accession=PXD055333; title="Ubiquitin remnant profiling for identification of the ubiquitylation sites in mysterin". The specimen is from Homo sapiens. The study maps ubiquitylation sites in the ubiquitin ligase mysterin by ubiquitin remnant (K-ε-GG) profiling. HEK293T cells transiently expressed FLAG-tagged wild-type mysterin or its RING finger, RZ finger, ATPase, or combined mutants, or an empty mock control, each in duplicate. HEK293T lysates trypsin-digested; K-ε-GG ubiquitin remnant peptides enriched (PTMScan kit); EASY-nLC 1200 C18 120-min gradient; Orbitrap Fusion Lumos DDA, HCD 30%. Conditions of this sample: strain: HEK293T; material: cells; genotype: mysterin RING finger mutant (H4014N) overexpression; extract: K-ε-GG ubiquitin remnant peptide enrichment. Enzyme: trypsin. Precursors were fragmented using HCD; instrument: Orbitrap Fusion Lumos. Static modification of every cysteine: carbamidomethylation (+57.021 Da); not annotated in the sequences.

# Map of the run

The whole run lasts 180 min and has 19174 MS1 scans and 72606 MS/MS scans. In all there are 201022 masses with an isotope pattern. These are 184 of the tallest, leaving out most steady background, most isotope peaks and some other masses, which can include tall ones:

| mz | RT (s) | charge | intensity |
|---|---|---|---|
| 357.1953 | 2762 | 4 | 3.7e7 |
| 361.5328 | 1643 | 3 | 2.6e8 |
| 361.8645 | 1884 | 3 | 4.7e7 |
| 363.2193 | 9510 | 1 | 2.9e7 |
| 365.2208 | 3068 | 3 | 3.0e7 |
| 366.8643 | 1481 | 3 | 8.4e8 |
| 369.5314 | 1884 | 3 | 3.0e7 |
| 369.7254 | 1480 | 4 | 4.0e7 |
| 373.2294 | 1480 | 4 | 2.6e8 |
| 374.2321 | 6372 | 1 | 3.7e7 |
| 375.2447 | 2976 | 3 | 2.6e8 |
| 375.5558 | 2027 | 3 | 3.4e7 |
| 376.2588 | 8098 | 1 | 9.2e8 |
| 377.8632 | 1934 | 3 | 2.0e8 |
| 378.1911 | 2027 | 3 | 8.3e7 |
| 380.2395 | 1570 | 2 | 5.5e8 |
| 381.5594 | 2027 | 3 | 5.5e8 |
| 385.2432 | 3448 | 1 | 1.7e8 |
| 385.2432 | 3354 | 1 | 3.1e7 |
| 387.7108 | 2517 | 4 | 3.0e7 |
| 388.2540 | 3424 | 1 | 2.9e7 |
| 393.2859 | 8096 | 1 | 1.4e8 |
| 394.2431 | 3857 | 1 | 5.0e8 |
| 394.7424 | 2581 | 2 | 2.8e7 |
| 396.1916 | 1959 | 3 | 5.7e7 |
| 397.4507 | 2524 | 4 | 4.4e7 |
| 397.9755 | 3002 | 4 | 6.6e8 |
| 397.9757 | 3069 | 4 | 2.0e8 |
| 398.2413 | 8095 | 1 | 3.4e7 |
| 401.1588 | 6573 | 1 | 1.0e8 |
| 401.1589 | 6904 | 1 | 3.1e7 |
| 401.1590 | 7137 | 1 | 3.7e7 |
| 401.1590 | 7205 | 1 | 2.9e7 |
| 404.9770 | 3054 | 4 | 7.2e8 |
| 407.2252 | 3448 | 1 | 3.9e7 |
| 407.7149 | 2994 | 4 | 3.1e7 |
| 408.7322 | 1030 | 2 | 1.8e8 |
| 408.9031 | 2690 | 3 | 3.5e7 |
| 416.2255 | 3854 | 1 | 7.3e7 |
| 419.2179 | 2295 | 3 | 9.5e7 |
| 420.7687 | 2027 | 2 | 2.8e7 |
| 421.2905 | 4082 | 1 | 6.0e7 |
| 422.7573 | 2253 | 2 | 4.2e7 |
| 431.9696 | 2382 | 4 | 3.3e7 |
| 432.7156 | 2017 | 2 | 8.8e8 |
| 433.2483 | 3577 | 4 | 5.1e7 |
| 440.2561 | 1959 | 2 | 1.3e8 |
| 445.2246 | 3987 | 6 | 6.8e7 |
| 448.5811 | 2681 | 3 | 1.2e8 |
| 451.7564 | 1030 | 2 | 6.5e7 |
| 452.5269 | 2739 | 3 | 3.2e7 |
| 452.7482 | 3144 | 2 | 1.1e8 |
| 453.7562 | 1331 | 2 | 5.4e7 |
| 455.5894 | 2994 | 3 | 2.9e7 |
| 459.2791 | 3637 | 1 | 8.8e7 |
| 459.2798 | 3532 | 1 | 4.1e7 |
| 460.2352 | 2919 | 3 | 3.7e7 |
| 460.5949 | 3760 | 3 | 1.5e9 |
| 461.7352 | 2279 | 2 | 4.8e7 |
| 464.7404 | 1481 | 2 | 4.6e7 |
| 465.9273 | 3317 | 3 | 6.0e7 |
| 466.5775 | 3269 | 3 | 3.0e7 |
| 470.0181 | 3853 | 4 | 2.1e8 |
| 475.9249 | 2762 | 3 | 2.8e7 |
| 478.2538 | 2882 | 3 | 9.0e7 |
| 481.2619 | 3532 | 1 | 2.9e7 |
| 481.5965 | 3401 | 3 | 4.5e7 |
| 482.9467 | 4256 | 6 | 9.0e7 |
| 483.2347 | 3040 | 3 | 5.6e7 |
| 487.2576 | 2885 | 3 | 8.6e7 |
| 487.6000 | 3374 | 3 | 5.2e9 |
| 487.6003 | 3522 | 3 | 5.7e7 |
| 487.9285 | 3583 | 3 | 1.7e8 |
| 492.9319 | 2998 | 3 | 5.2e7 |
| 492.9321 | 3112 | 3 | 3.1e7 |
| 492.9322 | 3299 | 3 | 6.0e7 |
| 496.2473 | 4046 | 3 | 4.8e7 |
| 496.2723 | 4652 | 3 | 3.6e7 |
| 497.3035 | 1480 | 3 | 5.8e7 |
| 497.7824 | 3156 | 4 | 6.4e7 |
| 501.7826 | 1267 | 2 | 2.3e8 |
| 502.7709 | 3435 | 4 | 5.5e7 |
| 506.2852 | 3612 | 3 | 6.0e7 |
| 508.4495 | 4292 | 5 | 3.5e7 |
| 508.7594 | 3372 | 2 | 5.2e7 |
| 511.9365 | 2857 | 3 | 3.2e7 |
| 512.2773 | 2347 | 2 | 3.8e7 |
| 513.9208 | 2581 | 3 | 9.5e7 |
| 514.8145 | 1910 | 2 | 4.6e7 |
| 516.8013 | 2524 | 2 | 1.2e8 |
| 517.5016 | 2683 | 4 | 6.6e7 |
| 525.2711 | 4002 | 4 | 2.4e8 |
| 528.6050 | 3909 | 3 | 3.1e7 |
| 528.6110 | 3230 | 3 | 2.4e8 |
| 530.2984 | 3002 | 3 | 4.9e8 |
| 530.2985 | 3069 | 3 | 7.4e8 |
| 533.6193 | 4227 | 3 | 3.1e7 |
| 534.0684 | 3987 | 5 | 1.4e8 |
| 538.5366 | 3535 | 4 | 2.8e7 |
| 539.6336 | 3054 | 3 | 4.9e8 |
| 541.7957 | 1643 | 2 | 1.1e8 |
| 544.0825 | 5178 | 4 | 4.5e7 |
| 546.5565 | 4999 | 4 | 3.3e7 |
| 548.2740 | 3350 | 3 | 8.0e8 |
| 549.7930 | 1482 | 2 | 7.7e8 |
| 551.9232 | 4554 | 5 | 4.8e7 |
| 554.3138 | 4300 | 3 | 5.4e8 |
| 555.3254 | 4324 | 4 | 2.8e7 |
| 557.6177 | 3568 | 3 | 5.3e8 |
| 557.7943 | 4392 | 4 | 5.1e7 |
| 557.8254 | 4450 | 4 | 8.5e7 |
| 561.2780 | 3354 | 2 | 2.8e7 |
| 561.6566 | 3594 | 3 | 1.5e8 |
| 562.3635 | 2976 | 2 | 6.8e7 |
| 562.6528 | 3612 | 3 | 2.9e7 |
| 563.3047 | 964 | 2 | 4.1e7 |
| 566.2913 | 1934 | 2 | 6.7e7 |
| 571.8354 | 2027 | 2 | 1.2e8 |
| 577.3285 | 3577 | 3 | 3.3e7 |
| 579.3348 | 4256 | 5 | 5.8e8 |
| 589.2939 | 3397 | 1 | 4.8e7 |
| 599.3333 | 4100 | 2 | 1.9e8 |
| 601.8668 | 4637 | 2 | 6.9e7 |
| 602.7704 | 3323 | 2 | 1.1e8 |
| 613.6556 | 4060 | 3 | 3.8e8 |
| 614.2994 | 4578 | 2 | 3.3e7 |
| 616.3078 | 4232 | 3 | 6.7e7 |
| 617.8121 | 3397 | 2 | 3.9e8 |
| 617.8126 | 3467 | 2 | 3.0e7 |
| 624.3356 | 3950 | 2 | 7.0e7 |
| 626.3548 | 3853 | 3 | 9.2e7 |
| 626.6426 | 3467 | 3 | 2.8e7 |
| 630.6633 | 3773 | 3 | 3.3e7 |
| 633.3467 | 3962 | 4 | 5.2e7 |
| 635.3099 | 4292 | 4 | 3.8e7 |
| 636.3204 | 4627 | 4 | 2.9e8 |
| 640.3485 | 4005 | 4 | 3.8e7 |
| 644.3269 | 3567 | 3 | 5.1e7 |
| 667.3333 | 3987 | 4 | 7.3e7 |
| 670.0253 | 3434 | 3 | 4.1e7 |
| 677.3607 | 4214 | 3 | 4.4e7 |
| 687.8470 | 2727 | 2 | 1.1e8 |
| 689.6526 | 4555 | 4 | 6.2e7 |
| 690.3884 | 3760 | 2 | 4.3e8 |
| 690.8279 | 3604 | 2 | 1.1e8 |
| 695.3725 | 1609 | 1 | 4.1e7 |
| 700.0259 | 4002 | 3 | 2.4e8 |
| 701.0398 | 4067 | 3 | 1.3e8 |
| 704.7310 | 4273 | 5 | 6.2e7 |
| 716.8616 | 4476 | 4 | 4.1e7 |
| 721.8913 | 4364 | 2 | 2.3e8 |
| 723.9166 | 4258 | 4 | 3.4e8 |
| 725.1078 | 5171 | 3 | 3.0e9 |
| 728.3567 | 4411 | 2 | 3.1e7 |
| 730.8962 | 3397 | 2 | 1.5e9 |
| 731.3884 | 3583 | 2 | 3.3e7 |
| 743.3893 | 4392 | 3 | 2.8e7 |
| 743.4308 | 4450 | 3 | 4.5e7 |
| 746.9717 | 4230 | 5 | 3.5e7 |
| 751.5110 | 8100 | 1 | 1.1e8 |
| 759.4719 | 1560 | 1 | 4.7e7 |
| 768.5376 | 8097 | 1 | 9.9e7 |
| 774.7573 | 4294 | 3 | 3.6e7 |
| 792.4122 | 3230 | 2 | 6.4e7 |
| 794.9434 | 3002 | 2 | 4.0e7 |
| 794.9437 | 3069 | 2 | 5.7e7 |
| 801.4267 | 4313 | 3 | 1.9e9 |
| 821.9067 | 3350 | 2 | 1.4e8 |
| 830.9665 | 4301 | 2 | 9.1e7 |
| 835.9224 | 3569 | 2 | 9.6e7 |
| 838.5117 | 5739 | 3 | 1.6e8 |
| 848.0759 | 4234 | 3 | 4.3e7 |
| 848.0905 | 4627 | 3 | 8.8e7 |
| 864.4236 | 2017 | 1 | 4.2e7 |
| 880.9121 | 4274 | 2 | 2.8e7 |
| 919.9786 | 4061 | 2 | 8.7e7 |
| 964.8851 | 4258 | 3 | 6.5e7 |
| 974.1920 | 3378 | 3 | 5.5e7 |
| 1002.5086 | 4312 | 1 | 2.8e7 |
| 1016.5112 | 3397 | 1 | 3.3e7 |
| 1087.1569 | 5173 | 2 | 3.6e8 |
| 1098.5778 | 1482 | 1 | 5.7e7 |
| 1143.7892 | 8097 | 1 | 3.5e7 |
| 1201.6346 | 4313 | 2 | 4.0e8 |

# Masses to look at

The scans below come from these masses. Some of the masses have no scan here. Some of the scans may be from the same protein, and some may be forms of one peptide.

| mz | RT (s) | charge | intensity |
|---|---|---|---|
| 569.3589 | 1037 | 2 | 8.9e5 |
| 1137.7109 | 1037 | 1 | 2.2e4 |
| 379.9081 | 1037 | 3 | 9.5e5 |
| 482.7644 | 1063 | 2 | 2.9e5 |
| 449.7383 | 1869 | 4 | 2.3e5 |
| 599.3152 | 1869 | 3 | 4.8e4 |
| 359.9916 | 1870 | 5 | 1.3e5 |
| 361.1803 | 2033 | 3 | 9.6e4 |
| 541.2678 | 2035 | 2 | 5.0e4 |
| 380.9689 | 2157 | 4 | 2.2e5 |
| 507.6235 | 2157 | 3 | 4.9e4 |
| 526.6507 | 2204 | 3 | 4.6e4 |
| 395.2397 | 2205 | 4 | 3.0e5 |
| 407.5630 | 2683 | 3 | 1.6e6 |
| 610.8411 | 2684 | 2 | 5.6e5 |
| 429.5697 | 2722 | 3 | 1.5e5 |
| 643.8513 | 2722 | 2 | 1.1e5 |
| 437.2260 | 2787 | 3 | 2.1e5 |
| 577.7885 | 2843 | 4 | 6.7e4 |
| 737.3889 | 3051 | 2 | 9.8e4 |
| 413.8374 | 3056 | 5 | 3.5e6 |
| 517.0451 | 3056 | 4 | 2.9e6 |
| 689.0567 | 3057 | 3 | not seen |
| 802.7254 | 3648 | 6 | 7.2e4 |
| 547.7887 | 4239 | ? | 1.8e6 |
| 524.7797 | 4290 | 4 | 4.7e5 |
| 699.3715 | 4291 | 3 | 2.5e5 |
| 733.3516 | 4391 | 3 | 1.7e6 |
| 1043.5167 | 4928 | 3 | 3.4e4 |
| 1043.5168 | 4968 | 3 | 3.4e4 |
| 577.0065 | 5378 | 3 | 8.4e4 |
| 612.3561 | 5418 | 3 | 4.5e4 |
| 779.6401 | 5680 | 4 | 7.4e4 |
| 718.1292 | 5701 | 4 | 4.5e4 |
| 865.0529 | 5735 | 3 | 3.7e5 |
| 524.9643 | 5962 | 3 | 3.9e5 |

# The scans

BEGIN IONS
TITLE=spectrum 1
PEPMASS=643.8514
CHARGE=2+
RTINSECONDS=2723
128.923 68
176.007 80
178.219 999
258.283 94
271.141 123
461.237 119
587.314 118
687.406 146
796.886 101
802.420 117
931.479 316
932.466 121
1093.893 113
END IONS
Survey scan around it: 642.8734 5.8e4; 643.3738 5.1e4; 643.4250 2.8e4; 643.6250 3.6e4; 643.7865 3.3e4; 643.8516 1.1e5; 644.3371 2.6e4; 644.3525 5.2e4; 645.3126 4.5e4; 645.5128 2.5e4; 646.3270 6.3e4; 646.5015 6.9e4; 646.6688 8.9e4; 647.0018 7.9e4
Peak annotations:
461.24  y5
802.42  y8 +LEV
931.48  y9 +E
587.31  y10++ +K[GG]
Proposed peptide: LK[GG]ELEVAEGGK
Certainty: 0.90
Protein: Hsp90 co-chaperone Cdc37 (CDC37, Q16543)

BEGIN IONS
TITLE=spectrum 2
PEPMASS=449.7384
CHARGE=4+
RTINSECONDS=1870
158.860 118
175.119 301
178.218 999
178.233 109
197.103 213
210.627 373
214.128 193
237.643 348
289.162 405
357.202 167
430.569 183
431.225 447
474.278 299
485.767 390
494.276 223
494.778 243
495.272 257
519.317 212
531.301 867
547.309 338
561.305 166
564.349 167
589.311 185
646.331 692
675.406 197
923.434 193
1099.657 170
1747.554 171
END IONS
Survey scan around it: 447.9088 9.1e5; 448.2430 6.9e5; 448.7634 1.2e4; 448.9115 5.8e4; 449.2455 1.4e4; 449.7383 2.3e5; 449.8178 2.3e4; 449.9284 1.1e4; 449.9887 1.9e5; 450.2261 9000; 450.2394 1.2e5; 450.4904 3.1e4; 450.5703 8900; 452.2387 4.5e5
Peak annotations:
175.12  y1 +R
289.16  y2 +N
531.30  y3 +K[GG]
646.33  y4 +D
923.43  y6 +NY
214.13  b2 +GR
547.31  b5 +PHV
675.41  b6 +K
494.28  b9++ +PTN
197.10  b2-NH3
485.77  b9-NH3++
519.32  a5
494.78  b9++ isotope
Proposed peptide: GRPHVKPTNYDK[GG]NR
Certainty: 0.99
Protein: tRNA-dihydrouridine(47) synthase [NAD(P)(+)]-like (DUS3L, Q96G46)

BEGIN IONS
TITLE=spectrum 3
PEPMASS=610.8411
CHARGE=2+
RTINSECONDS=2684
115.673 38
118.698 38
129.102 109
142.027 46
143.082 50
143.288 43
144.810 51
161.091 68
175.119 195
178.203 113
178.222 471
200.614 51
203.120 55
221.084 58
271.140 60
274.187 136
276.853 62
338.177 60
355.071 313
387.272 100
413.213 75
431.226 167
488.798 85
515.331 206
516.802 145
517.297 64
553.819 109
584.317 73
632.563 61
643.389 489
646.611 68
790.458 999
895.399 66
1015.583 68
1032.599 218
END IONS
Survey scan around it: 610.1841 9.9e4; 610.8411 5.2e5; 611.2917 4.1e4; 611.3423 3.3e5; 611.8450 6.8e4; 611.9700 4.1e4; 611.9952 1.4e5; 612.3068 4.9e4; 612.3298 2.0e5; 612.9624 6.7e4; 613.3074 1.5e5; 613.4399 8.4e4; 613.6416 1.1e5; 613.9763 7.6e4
Peak annotations:
175.12  y1 +R
274.19  y2 +V
387.27  y3 +I
515.33  y4 +Q
643.39  y5 +Q
790.46  y6 +F
1032.60  y7 +K[GG]
516.80  y7++
431.23  b3 +STK[GG]
413.21  b3-H2O
161.09  a2
Proposed peptide: STK[GG]FQQIVR
Certainty: 0.99
Protein: tRNA-dihydrouridine(47) synthase [NAD(P)(+)]-like (DUS3L, Q96G46)

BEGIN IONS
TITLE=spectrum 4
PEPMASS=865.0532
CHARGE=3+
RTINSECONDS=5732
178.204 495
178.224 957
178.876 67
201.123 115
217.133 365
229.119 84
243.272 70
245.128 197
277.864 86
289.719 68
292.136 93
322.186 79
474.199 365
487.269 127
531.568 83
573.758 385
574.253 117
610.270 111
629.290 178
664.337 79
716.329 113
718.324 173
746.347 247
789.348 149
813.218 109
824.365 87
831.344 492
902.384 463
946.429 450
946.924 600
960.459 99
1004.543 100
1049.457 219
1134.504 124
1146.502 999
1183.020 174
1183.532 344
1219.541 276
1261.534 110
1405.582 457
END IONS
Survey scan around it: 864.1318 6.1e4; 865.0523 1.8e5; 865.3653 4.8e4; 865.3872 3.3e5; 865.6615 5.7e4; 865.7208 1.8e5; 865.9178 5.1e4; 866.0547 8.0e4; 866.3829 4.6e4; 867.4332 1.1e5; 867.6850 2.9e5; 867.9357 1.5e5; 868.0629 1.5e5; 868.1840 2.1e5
Peak annotations:
322.19  y2 +FR
629.29  y4 +CF
831.34  y6 +SD
902.38  y7 +A
1049.46  y8 +F
1146.50  y9 +P
573.76  y9++
1261.53  y10 +D
1405.58  y12 +GS
824.37  y13++ +K[GG]
1134.50  y19++
1183.02  y20++ +P
229.12  b2 +ID
946.43  b9
201.12  a2
217.13  int PF-CO
245.13  int PF
474.20  int PFGGD
487.27  int PFK[GG]
746.35  int PFK[GG]GSD
1183.53  y20++ isotope
Proposed peptide: IDPFGGDPFK[GG]GSDPFASDCFFR
Certainty: 0.99
Protein: Epidermal growth factor receptor substrate 15 (EPS15, P42566)

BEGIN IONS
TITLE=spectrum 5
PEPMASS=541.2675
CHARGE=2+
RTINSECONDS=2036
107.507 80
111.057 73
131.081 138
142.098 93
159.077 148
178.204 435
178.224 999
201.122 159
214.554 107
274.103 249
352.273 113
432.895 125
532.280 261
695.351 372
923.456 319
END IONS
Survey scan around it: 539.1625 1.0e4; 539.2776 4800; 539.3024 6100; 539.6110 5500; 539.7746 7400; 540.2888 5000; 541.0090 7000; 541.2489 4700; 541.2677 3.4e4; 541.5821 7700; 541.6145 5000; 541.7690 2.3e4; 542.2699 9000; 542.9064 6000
Peak annotations:
532.28  y3 +K[GG]DR
695.35  y4 +Y
923.46  y6 +DL
159.08  b2 +SA
274.10  b3 +D
131.08  a2
Proposed peptide: SADLYK[GG]DR
Certainty: 0.99
Protein: Kinetochore protein Spc25 (SPC25, Q9HBM1)

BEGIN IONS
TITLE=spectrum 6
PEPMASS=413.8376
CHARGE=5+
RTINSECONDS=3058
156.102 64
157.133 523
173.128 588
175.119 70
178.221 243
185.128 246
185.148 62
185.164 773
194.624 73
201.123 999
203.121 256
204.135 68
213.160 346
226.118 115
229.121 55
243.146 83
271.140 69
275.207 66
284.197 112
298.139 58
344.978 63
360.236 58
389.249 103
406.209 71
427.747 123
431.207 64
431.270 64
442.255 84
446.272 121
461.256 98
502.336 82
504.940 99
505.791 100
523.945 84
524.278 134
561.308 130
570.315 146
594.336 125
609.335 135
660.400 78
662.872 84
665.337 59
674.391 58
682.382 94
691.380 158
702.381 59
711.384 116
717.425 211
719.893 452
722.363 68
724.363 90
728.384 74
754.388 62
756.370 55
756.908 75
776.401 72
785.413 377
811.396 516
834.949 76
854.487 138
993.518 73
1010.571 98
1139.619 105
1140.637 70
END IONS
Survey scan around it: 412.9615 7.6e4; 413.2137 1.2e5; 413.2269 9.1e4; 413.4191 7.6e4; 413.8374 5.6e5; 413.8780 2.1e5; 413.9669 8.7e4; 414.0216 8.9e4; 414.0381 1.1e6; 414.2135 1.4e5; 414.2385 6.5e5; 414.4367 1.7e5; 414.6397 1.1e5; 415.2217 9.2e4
Peak annotations:
275.21  y2 +KK
389.25  y3 +N
502.34  y4 +L
660.40  y6 +GT
717.43  y7 +G
854.49  y8 +H
427.75  y8++
1010.57  y10 +GV
505.79  y10++
1139.62  y11 +E
570.32  y11++
691.38  y12++ +K[GG]
461.26  y12+++
719.89  y13++ +G
785.41  y14++ +M
523.95  y14+++
834.95  y15++ +V
185.13  b2 +AL
284.20  b3 +V
561.31  y11-H2O++
682.38  y12-H2O++
711.38  y13-NH3++
776.40  y14-H2O++
157.13  a2
431.21  int MGK[GG]
524.28  y14+++ isotope
Proposed peptide: ALVIVMGK[GG]EGVHGGTLNKK
Certainty: 0.99
Protein: Isoform IIb of Profilin-2 (PFN2, P35080-2)

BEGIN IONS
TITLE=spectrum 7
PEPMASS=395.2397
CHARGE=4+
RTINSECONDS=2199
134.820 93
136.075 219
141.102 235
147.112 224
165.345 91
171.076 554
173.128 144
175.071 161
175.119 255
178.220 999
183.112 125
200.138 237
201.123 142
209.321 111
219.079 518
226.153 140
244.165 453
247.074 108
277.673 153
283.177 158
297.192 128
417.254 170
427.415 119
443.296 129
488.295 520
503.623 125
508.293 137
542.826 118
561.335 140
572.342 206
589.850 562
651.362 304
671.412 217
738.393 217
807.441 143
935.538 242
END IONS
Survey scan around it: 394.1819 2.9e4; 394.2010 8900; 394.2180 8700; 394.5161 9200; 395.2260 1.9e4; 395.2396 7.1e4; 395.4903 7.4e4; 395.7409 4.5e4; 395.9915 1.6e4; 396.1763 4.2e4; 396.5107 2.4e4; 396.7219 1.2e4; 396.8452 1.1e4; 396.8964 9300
Peak annotations:
147.11  y1 +K
244.17  y2 +P
443.30  y4 +AK
572.34  y5 +E
671.41  y6 +V
589.85  y10++
201.12  b2 +LS
226.15  y2-H2O
277.67  y5-H2O++
183.11  b2-H2O
173.13  a2
297.19  int AKP
Proposed peptide: LSAKPPAK[GG]VEAKPK
Certainty: 0.90
Not ruled out: LSAK[GG]PPAKVEAKPK 0.05
These differ only in where the modification sits.
Protein: Non-histone chromosomal protein HMG-14 (HMGN1, P05114)

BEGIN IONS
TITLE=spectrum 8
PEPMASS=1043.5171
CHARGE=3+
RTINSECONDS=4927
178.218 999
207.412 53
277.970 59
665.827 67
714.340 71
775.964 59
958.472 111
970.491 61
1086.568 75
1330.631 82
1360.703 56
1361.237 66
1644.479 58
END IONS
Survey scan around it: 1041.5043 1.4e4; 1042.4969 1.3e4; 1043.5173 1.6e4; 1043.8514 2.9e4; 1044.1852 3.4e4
Peak annotations:
714.34  y7
958.47  y9 +PF
1330.63  y12 +PFQ
665.83  y12++
970.49  b9
Proposed peptide: SINKLDSPDPFK[GG]LNDPFQPFPGNDSPK
Certainty: 0.50
Not ruled out: SINK[GG]LDSPDPFKLNDPFQPFPGNDSPK 0.10
These differ only in where the modification sits.
Protein: Epidermal growth factor receptor substrate 15 (EPS15, P42566), if the peptide is right

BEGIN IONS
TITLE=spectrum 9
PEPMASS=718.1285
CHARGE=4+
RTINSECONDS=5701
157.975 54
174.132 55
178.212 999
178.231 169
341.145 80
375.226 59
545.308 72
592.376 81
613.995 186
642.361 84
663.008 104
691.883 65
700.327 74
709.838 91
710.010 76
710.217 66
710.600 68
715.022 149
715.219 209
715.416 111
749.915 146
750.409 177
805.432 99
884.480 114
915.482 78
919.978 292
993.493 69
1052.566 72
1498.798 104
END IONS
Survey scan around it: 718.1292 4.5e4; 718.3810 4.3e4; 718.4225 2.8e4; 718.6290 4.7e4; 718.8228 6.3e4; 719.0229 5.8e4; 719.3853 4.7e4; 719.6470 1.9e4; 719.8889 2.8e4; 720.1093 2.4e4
Peak annotations:
1498.80  y13
749.92  y13++
919.98  y16++ +PDQ
993.49  y17++ +F
642.36  b5
884.48  b7 +LE
805.43  y14-NH3++
341.15  int PDQ
Proposed peptide: IK[GG]SQALEFPDQPDIAEDLKDLITR
Certainty: 0.60
Protein: Calcium/calmodulin-dependent protein kinase kinase 2 (CAMKK2, Q96RR4), if the peptide is right

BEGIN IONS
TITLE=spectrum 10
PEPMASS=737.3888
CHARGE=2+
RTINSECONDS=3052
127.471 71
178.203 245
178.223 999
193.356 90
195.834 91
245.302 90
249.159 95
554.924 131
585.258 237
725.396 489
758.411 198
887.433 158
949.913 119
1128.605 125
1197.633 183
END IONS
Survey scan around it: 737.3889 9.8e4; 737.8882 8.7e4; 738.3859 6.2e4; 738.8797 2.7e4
Peak annotations:
725.40  y7
1197.63  y10 +ETK[GG]
249.16  a2
Proposed peptide: YLETK[GG]PADLGPR
Certainty: 0.60
Protein: tRNA-dihydrouridine(47) synthase [NAD(P)(+)]-like (DUS3L, Q96G46), if the peptide is right

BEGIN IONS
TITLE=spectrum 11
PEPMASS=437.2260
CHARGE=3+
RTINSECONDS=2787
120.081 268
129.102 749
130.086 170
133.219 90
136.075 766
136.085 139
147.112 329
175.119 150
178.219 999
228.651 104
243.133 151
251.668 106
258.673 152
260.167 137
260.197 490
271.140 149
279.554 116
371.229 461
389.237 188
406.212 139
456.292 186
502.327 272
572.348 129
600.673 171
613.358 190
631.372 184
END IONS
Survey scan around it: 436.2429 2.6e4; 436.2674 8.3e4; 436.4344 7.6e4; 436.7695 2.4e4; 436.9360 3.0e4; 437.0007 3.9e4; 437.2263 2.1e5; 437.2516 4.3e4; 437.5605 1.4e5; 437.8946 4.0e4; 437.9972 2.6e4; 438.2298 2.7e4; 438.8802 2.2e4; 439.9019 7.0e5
Peak annotations:
147.11  y1 +K
260.20  y2 +L
389.24  y3 +E
502.33  y4 +L
251.67  y4++
631.37  y5 +E
406.21  b2 +YK[GG]
129.10  y1-H2O
130.09  y1-NH3
371.23  y3-H2O
613.36  y5-H2O
243.13  int EL
136.08  Imm-Y
Proposed peptide: YK[GG]DGTELELK
Certainty: 0.99
Protein: Delta(14)-sterol reductase LBR (LBR, Q14739)

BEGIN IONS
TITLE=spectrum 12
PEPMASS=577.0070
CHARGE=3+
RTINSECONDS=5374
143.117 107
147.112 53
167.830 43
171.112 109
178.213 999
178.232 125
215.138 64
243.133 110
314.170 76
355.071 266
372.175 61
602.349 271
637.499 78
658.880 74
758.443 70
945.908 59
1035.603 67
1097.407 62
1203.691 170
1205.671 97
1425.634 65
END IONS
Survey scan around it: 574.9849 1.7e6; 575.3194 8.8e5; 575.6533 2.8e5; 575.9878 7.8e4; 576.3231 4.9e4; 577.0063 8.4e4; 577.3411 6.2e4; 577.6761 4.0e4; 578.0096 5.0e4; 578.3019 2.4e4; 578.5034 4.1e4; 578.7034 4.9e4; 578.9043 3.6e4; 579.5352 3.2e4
Peak annotations:
147.11  y1 +K
1035.60  y7
1203.69  y9 +PA
602.35  y9++
658.88  y10++ +L
171.11  b2 +VA
143.12  a2
314.17  int ALE
Proposed peptide: VALELPASK[GG]FLWLK
Certainty: 0.85
Protein: Nucleolar pre-ribosomal-associated protein 1 (URB1, O60287)

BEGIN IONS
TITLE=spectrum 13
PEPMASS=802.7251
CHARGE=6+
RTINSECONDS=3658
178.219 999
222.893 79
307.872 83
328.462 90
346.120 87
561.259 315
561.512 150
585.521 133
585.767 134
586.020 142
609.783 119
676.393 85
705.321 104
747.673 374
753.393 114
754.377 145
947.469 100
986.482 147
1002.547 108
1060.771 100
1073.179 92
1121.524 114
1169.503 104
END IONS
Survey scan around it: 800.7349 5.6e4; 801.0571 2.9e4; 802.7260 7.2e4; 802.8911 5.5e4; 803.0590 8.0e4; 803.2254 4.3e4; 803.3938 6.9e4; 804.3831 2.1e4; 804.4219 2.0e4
Peak annotations: none made
Proposed peptide: unknown

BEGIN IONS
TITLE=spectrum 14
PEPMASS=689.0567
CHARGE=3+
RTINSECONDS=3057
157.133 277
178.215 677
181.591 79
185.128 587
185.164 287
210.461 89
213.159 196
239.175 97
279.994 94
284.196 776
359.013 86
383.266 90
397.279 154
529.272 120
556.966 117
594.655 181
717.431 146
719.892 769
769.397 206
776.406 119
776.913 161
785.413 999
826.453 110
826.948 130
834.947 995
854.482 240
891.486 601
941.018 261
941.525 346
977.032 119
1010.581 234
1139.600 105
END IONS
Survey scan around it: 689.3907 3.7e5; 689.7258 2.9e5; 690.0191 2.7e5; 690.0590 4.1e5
Same neutral mass as scan 6, at another charge and at about the same time. Shared peaks include that scan's b3, y7, y8, y10, y11, y13++, y14++ and y15++.
Peak annotations:
717.43  y7
854.48  y8 +H
1010.58  y10 +GV
1139.60  y11 +E
719.89  y13++ +GK[GG]
785.41  y14++ +M
834.95  y15++ +V
891.49  y16++ +I
594.66  y16+++
941.02  y17++ +V
185.13  b2 +AL
284.20  b3 +V
397.28  b4 +I
776.41  y14-H2O++
157.13  a2
185.16  int LV-CO
213.16  int LV
776.91  y14-H2O++ isotope
941.53  y17++ isotope
Proposed peptide: ALVIVMGK[GG]EGVHGGTLNKK
Certainty: 0.99
Protein: Isoform IIb of Profilin-2 (PFN2, P35080-2)

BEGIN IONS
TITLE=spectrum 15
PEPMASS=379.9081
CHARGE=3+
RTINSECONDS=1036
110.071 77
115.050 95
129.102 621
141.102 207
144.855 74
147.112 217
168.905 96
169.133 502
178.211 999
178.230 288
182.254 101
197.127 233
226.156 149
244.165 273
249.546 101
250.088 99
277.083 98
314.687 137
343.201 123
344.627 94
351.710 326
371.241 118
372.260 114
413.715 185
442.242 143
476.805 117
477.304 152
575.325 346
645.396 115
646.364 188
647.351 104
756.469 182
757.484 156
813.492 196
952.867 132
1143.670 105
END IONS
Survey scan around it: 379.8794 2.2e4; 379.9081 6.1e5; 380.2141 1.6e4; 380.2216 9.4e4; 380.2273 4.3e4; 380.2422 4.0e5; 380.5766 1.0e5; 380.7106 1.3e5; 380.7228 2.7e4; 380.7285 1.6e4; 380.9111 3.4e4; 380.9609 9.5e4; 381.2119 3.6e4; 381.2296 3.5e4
Peak annotations:
147.11  y1 +K
244.17  y2 +P
372.26  y3 +K
756.47  y6 +AAK[GG]
813.49  y7 +G
226.16  b2 +KP
129.10  y1-H2O
Proposed peptide: KPVGAAK[GG]KPK
Certainty: 0.95
Protein: Histone H1.2 (H1-2, P16403)

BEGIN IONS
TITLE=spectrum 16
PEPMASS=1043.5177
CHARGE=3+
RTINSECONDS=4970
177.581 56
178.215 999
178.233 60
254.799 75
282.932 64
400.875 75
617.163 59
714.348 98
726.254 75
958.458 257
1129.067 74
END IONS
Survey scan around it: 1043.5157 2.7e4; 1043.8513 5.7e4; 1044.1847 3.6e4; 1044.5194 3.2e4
Peak annotations:
714.35  y7
958.46  y9 +PF
1129.07  y20++
Proposed peptide: SINK[GG]LDSPDPFKLNDPFQPFPGNDSPK
Certainty: 0.40
Not ruled out: SINKLDSPDPFK[GG]LNDPFQPFPGNDSPK 0.20
These differ only in where the modification sits.
Protein: Epidermal growth factor receptor substrate 15 (EPS15, P42566), if the peptide is right

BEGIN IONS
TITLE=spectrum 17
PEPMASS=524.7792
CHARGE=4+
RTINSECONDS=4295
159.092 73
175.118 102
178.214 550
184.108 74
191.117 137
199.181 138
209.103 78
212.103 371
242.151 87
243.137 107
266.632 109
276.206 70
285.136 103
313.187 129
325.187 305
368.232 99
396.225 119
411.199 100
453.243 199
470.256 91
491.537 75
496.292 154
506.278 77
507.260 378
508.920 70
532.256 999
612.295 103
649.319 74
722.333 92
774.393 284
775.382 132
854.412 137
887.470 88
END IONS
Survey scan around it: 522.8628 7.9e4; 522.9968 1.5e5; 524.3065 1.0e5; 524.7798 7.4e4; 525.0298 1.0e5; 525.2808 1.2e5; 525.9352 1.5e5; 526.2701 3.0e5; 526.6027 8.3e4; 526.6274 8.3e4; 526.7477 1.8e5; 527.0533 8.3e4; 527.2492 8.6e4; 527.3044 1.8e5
Peak annotations:
175.12  y1 +R
532.26  y4 +PME
266.63  y4++
774.39  y5 +K[GG]
887.47  y6 +I
470.26  y14++++
854.41  b7
209.10  y3-H2O++
191.12  a2
Proposed peptide: AFEHLQQLELIK[GG]PMER
Certainty: 0.90
Protein: Origin recognition complex subunit 4 (ORC4, O43929)

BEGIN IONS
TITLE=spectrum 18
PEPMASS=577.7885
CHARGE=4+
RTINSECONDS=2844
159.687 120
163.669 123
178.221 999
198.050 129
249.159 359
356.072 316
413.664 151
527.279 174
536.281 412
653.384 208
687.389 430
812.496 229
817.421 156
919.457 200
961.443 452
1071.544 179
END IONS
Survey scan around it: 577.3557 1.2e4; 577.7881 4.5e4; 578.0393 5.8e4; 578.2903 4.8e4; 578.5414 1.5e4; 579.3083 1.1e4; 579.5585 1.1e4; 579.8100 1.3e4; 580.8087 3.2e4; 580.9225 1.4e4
Peak annotations:
687.39  y5
1071.54  y9
536.28  y9++
527.28  y9-H2O++
249.16  a2
Proposed peptide: YLTNEREPYAPGTEGNVK[GG]R
Certainty: 0.60
Protein: Zinc finger and BTB domain-containing protein 11 (ZBTB11, O95625), if the peptide is right

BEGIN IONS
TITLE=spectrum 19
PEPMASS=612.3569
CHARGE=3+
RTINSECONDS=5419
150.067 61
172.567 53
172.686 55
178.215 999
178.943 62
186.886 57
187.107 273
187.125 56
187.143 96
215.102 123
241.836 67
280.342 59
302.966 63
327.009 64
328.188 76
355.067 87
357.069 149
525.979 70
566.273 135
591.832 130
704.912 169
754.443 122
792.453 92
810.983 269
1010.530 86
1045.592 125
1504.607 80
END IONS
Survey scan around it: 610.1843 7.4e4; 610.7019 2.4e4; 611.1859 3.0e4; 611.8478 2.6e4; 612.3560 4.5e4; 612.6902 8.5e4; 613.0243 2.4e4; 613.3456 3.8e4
Peak annotations:
1045.59  y7
591.83  y8++ +H
704.91  y10++ +LL
754.44  y11++ +V
810.98  y12++ +L
215.10  b2 +DV
328.19  b3 +L
187.11  a2
Proposed peptide: DVLVLLHK[GG]WSLIER
Certainty: 0.90
Protein: Nucleolar pre-ribosomal-associated protein 1 (URB1, O60287)

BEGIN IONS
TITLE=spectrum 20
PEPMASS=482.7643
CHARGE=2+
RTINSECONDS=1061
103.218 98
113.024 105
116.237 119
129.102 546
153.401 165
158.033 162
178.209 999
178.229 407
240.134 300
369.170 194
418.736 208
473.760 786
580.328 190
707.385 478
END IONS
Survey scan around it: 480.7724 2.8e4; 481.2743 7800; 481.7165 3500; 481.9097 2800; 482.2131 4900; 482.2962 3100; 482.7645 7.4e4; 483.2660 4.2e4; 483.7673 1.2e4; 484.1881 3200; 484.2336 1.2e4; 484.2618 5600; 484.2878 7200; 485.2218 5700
Peak annotations:
707.39  y6
240.13  b2-H2O
473.76  parent-H2O++
Proposed peptide: KEGLTFNR
Certainty: 0.60
Protein: GDP-fucose protein O-fucosyltransferase 3 (FUT10, Q6P4F1), if the peptide is right

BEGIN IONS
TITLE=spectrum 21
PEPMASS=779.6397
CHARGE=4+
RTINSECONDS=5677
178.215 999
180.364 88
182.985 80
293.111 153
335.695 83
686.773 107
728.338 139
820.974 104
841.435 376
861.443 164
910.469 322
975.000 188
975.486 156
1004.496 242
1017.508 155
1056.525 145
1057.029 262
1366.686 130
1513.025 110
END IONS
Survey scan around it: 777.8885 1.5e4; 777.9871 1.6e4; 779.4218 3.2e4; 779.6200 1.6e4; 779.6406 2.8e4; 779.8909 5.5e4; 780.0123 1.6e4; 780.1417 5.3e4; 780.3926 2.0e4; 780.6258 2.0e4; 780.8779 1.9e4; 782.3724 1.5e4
Peak annotations:
910.47  y16++
975.00  y17++ +E
1056.53  y18++ +Y
728.34  b7
841.44  b8 +L
1004.50  b9 +Y
1057.03  y18++ isotope
Proposed peptide: GRWPGSSLYYEVEILSHDSTSQLYTVK
Certainty: 0.60
Protein: Delta(14)-sterol reductase LBR (LBR, Q14739), if the peptide is right

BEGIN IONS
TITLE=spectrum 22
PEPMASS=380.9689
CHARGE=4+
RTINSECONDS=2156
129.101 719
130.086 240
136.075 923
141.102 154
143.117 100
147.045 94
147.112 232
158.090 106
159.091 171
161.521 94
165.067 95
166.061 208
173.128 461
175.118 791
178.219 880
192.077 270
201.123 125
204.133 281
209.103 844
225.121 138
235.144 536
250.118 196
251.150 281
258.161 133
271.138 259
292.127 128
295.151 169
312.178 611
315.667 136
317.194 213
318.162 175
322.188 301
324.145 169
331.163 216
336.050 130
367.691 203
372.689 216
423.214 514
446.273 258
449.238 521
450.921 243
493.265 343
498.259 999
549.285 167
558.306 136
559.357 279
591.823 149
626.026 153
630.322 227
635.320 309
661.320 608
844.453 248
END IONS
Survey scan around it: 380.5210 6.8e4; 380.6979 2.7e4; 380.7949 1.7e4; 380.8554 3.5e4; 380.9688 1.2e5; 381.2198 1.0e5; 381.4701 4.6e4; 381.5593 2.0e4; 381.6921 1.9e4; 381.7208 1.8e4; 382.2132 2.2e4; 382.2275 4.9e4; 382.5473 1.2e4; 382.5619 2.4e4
Peak annotations:
147.11  y1 +K
204.13  y2 +G
493.27  y5 +TST
630.32  y6 +H
315.67  y6++
844.45  y8 +TI
322.19  b3 +LAH
446.27  b7++
129.10  y1-H2O
130.09  y1-NH3
591.82  y10-NH3++
Proposed peptide: LAHLK[GG]TIHTSTGK
Certainty: 0.90
Protein: Delta(14)-sterol reductase LBR (LBR, Q14739)

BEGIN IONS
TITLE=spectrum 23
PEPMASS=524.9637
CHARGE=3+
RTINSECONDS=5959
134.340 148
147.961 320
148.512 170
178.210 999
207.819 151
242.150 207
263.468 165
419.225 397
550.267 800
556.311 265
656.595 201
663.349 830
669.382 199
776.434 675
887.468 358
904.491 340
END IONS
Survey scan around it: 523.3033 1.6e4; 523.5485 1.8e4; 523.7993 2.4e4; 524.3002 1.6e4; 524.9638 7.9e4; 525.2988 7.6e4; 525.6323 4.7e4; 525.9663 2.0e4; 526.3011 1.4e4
Peak annotations:
419.23  y4
550.27  y5 +M
663.35  y6 +L
776.43  y7 +L
904.49  y8 +Q
556.31  b6
887.47  y8-NH3
242.15  int QI
Proposed peptide: GGSQILLQLLMNASK
Certainty: 0.90
Protein: Cytosolic carboxypeptidase 1 (AGTPBP1, Q9UPW5)

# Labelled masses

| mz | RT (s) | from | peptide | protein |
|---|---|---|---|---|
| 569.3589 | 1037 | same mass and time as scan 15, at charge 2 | KPVGAAK[GG]KPK | H1-2 |
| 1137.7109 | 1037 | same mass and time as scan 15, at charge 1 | KPVGAAK[GG]KPK | H1-2 |
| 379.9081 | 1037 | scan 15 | KPVGAAK[GG]KPK | H1-2 |
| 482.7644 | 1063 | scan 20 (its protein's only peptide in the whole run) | KEGLTFNR (uncertain) | FUT10, if the peptide is right (rests on one peptide) |
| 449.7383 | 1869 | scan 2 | GRPHVKPTNYDK[GG]NR | DUS3L |
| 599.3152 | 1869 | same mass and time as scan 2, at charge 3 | GRPHVKPTNYDK[GG]NR | DUS3L |
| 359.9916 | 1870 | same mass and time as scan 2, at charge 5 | GRPHVKPTNYDK[GG]NR | DUS3L |
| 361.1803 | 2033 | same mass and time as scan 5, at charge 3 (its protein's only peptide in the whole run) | SADLYK[GG]DR | SPC25 (rests on one peptide) |
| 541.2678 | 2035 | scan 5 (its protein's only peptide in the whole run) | SADLYK[GG]DR | SPC25 (rests on one peptide) |
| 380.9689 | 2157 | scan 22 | LAHLK[GG]TIHTSTGK | LBR |
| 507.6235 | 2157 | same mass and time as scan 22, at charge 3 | LAHLK[GG]TIHTSTGK | LBR |
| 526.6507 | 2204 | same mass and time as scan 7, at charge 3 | LSAKPPAK[GG]VEAKPK (site uncertain) | HMGN1 |
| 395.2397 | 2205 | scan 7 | LSAKPPAK[GG]VEAKPK (site uncertain) | HMGN1 |
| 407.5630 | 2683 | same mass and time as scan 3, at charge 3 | STK[GG]FQQIVR | DUS3L |
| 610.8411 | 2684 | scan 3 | STK[GG]FQQIVR | DUS3L |
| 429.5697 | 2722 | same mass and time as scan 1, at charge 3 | LK[GG]ELEVAEGGK | CDC37 |
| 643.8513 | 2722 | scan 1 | LK[GG]ELEVAEGGK | CDC37 |
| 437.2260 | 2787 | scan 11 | YK[GG]DGTELELK | LBR |
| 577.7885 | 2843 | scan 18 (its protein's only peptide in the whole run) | YLTNEREPYAPGTEGNVK[GG]R (uncertain) | ZBTB11, if the peptide is right (rests on one peptide) |
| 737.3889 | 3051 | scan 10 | YLETK[GG]PADLGPR (uncertain) | DUS3L, if the peptide is right |
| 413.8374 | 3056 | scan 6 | ALVIVMGK[GG]EGVHGGTLNKK | PFN2 |
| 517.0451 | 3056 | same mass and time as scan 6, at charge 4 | ALVIVMGK[GG]EGVHGGTLNKK | PFN2 |
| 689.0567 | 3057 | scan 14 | ALVIVMGK[GG]EGVHGGTLNKK | PFN2 |
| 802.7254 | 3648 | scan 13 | not assigned | - |
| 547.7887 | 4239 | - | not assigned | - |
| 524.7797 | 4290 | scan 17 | AFEHLQQLELIK[GG]PMER | ORC4 |
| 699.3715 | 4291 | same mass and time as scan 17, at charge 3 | AFEHLQQLELIK[GG]PMER | ORC4 |
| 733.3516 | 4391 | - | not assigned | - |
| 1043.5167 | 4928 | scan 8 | SINKLDSPDPFK[GG]LNDPFQPFPGNDSPK (uncertain) | EPS15, if the peptide is right |
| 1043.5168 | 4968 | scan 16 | SINK[GG]LDSPDPFKLNDPFQPFPGNDSPK (only a guess) | EPS15, if the peptide is right |
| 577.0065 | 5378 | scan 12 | VALELPASK[GG]FLWLK | URB1 |
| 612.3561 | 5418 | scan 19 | DVLVLLHK[GG]WSLIER | URB1 |
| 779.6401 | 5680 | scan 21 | GRWPGSSLYYEVEILSHDSTSQLYTVK (uncertain) | LBR, if the peptide is right |
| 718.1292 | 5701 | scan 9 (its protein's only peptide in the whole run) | IK[GG]SQALEFPDQPDIAEDLKDLITR (uncertain) | CAMKK2, if the peptide is right (rests on one peptide) |
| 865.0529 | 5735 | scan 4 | IDPFGGDPFK[GG]GSDPFASDCFFR | EPS15 |
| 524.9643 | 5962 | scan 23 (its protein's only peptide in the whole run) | GGSQILLQLLMNASK | AGTPBP1 (rests on one peptide) |

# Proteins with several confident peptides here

- Scans 2 and 3: 2 peptides of tRNA-dihydrouridine(47) synthase [NAD(P)(+)]-like (DUS3L, Q96G46). These scans cover residues 109-122 and 414-422 of its 650 residues. Scan 10 may belong here too.
- Scans 11 and 22: 2 peptides of Delta(14)-sterol reductase LBR (LBR, Q14739). These scans cover residues 41-50 and 520-532 of its 615 residues. Scan 21 may belong here too.
- Scans 12 and 19: 2 peptides of Nucleolar pre-ribosomal-associated protein 1 (URB1, O60287). These scans cover residues 608-621 and 1977-1990 of its 2271 residues.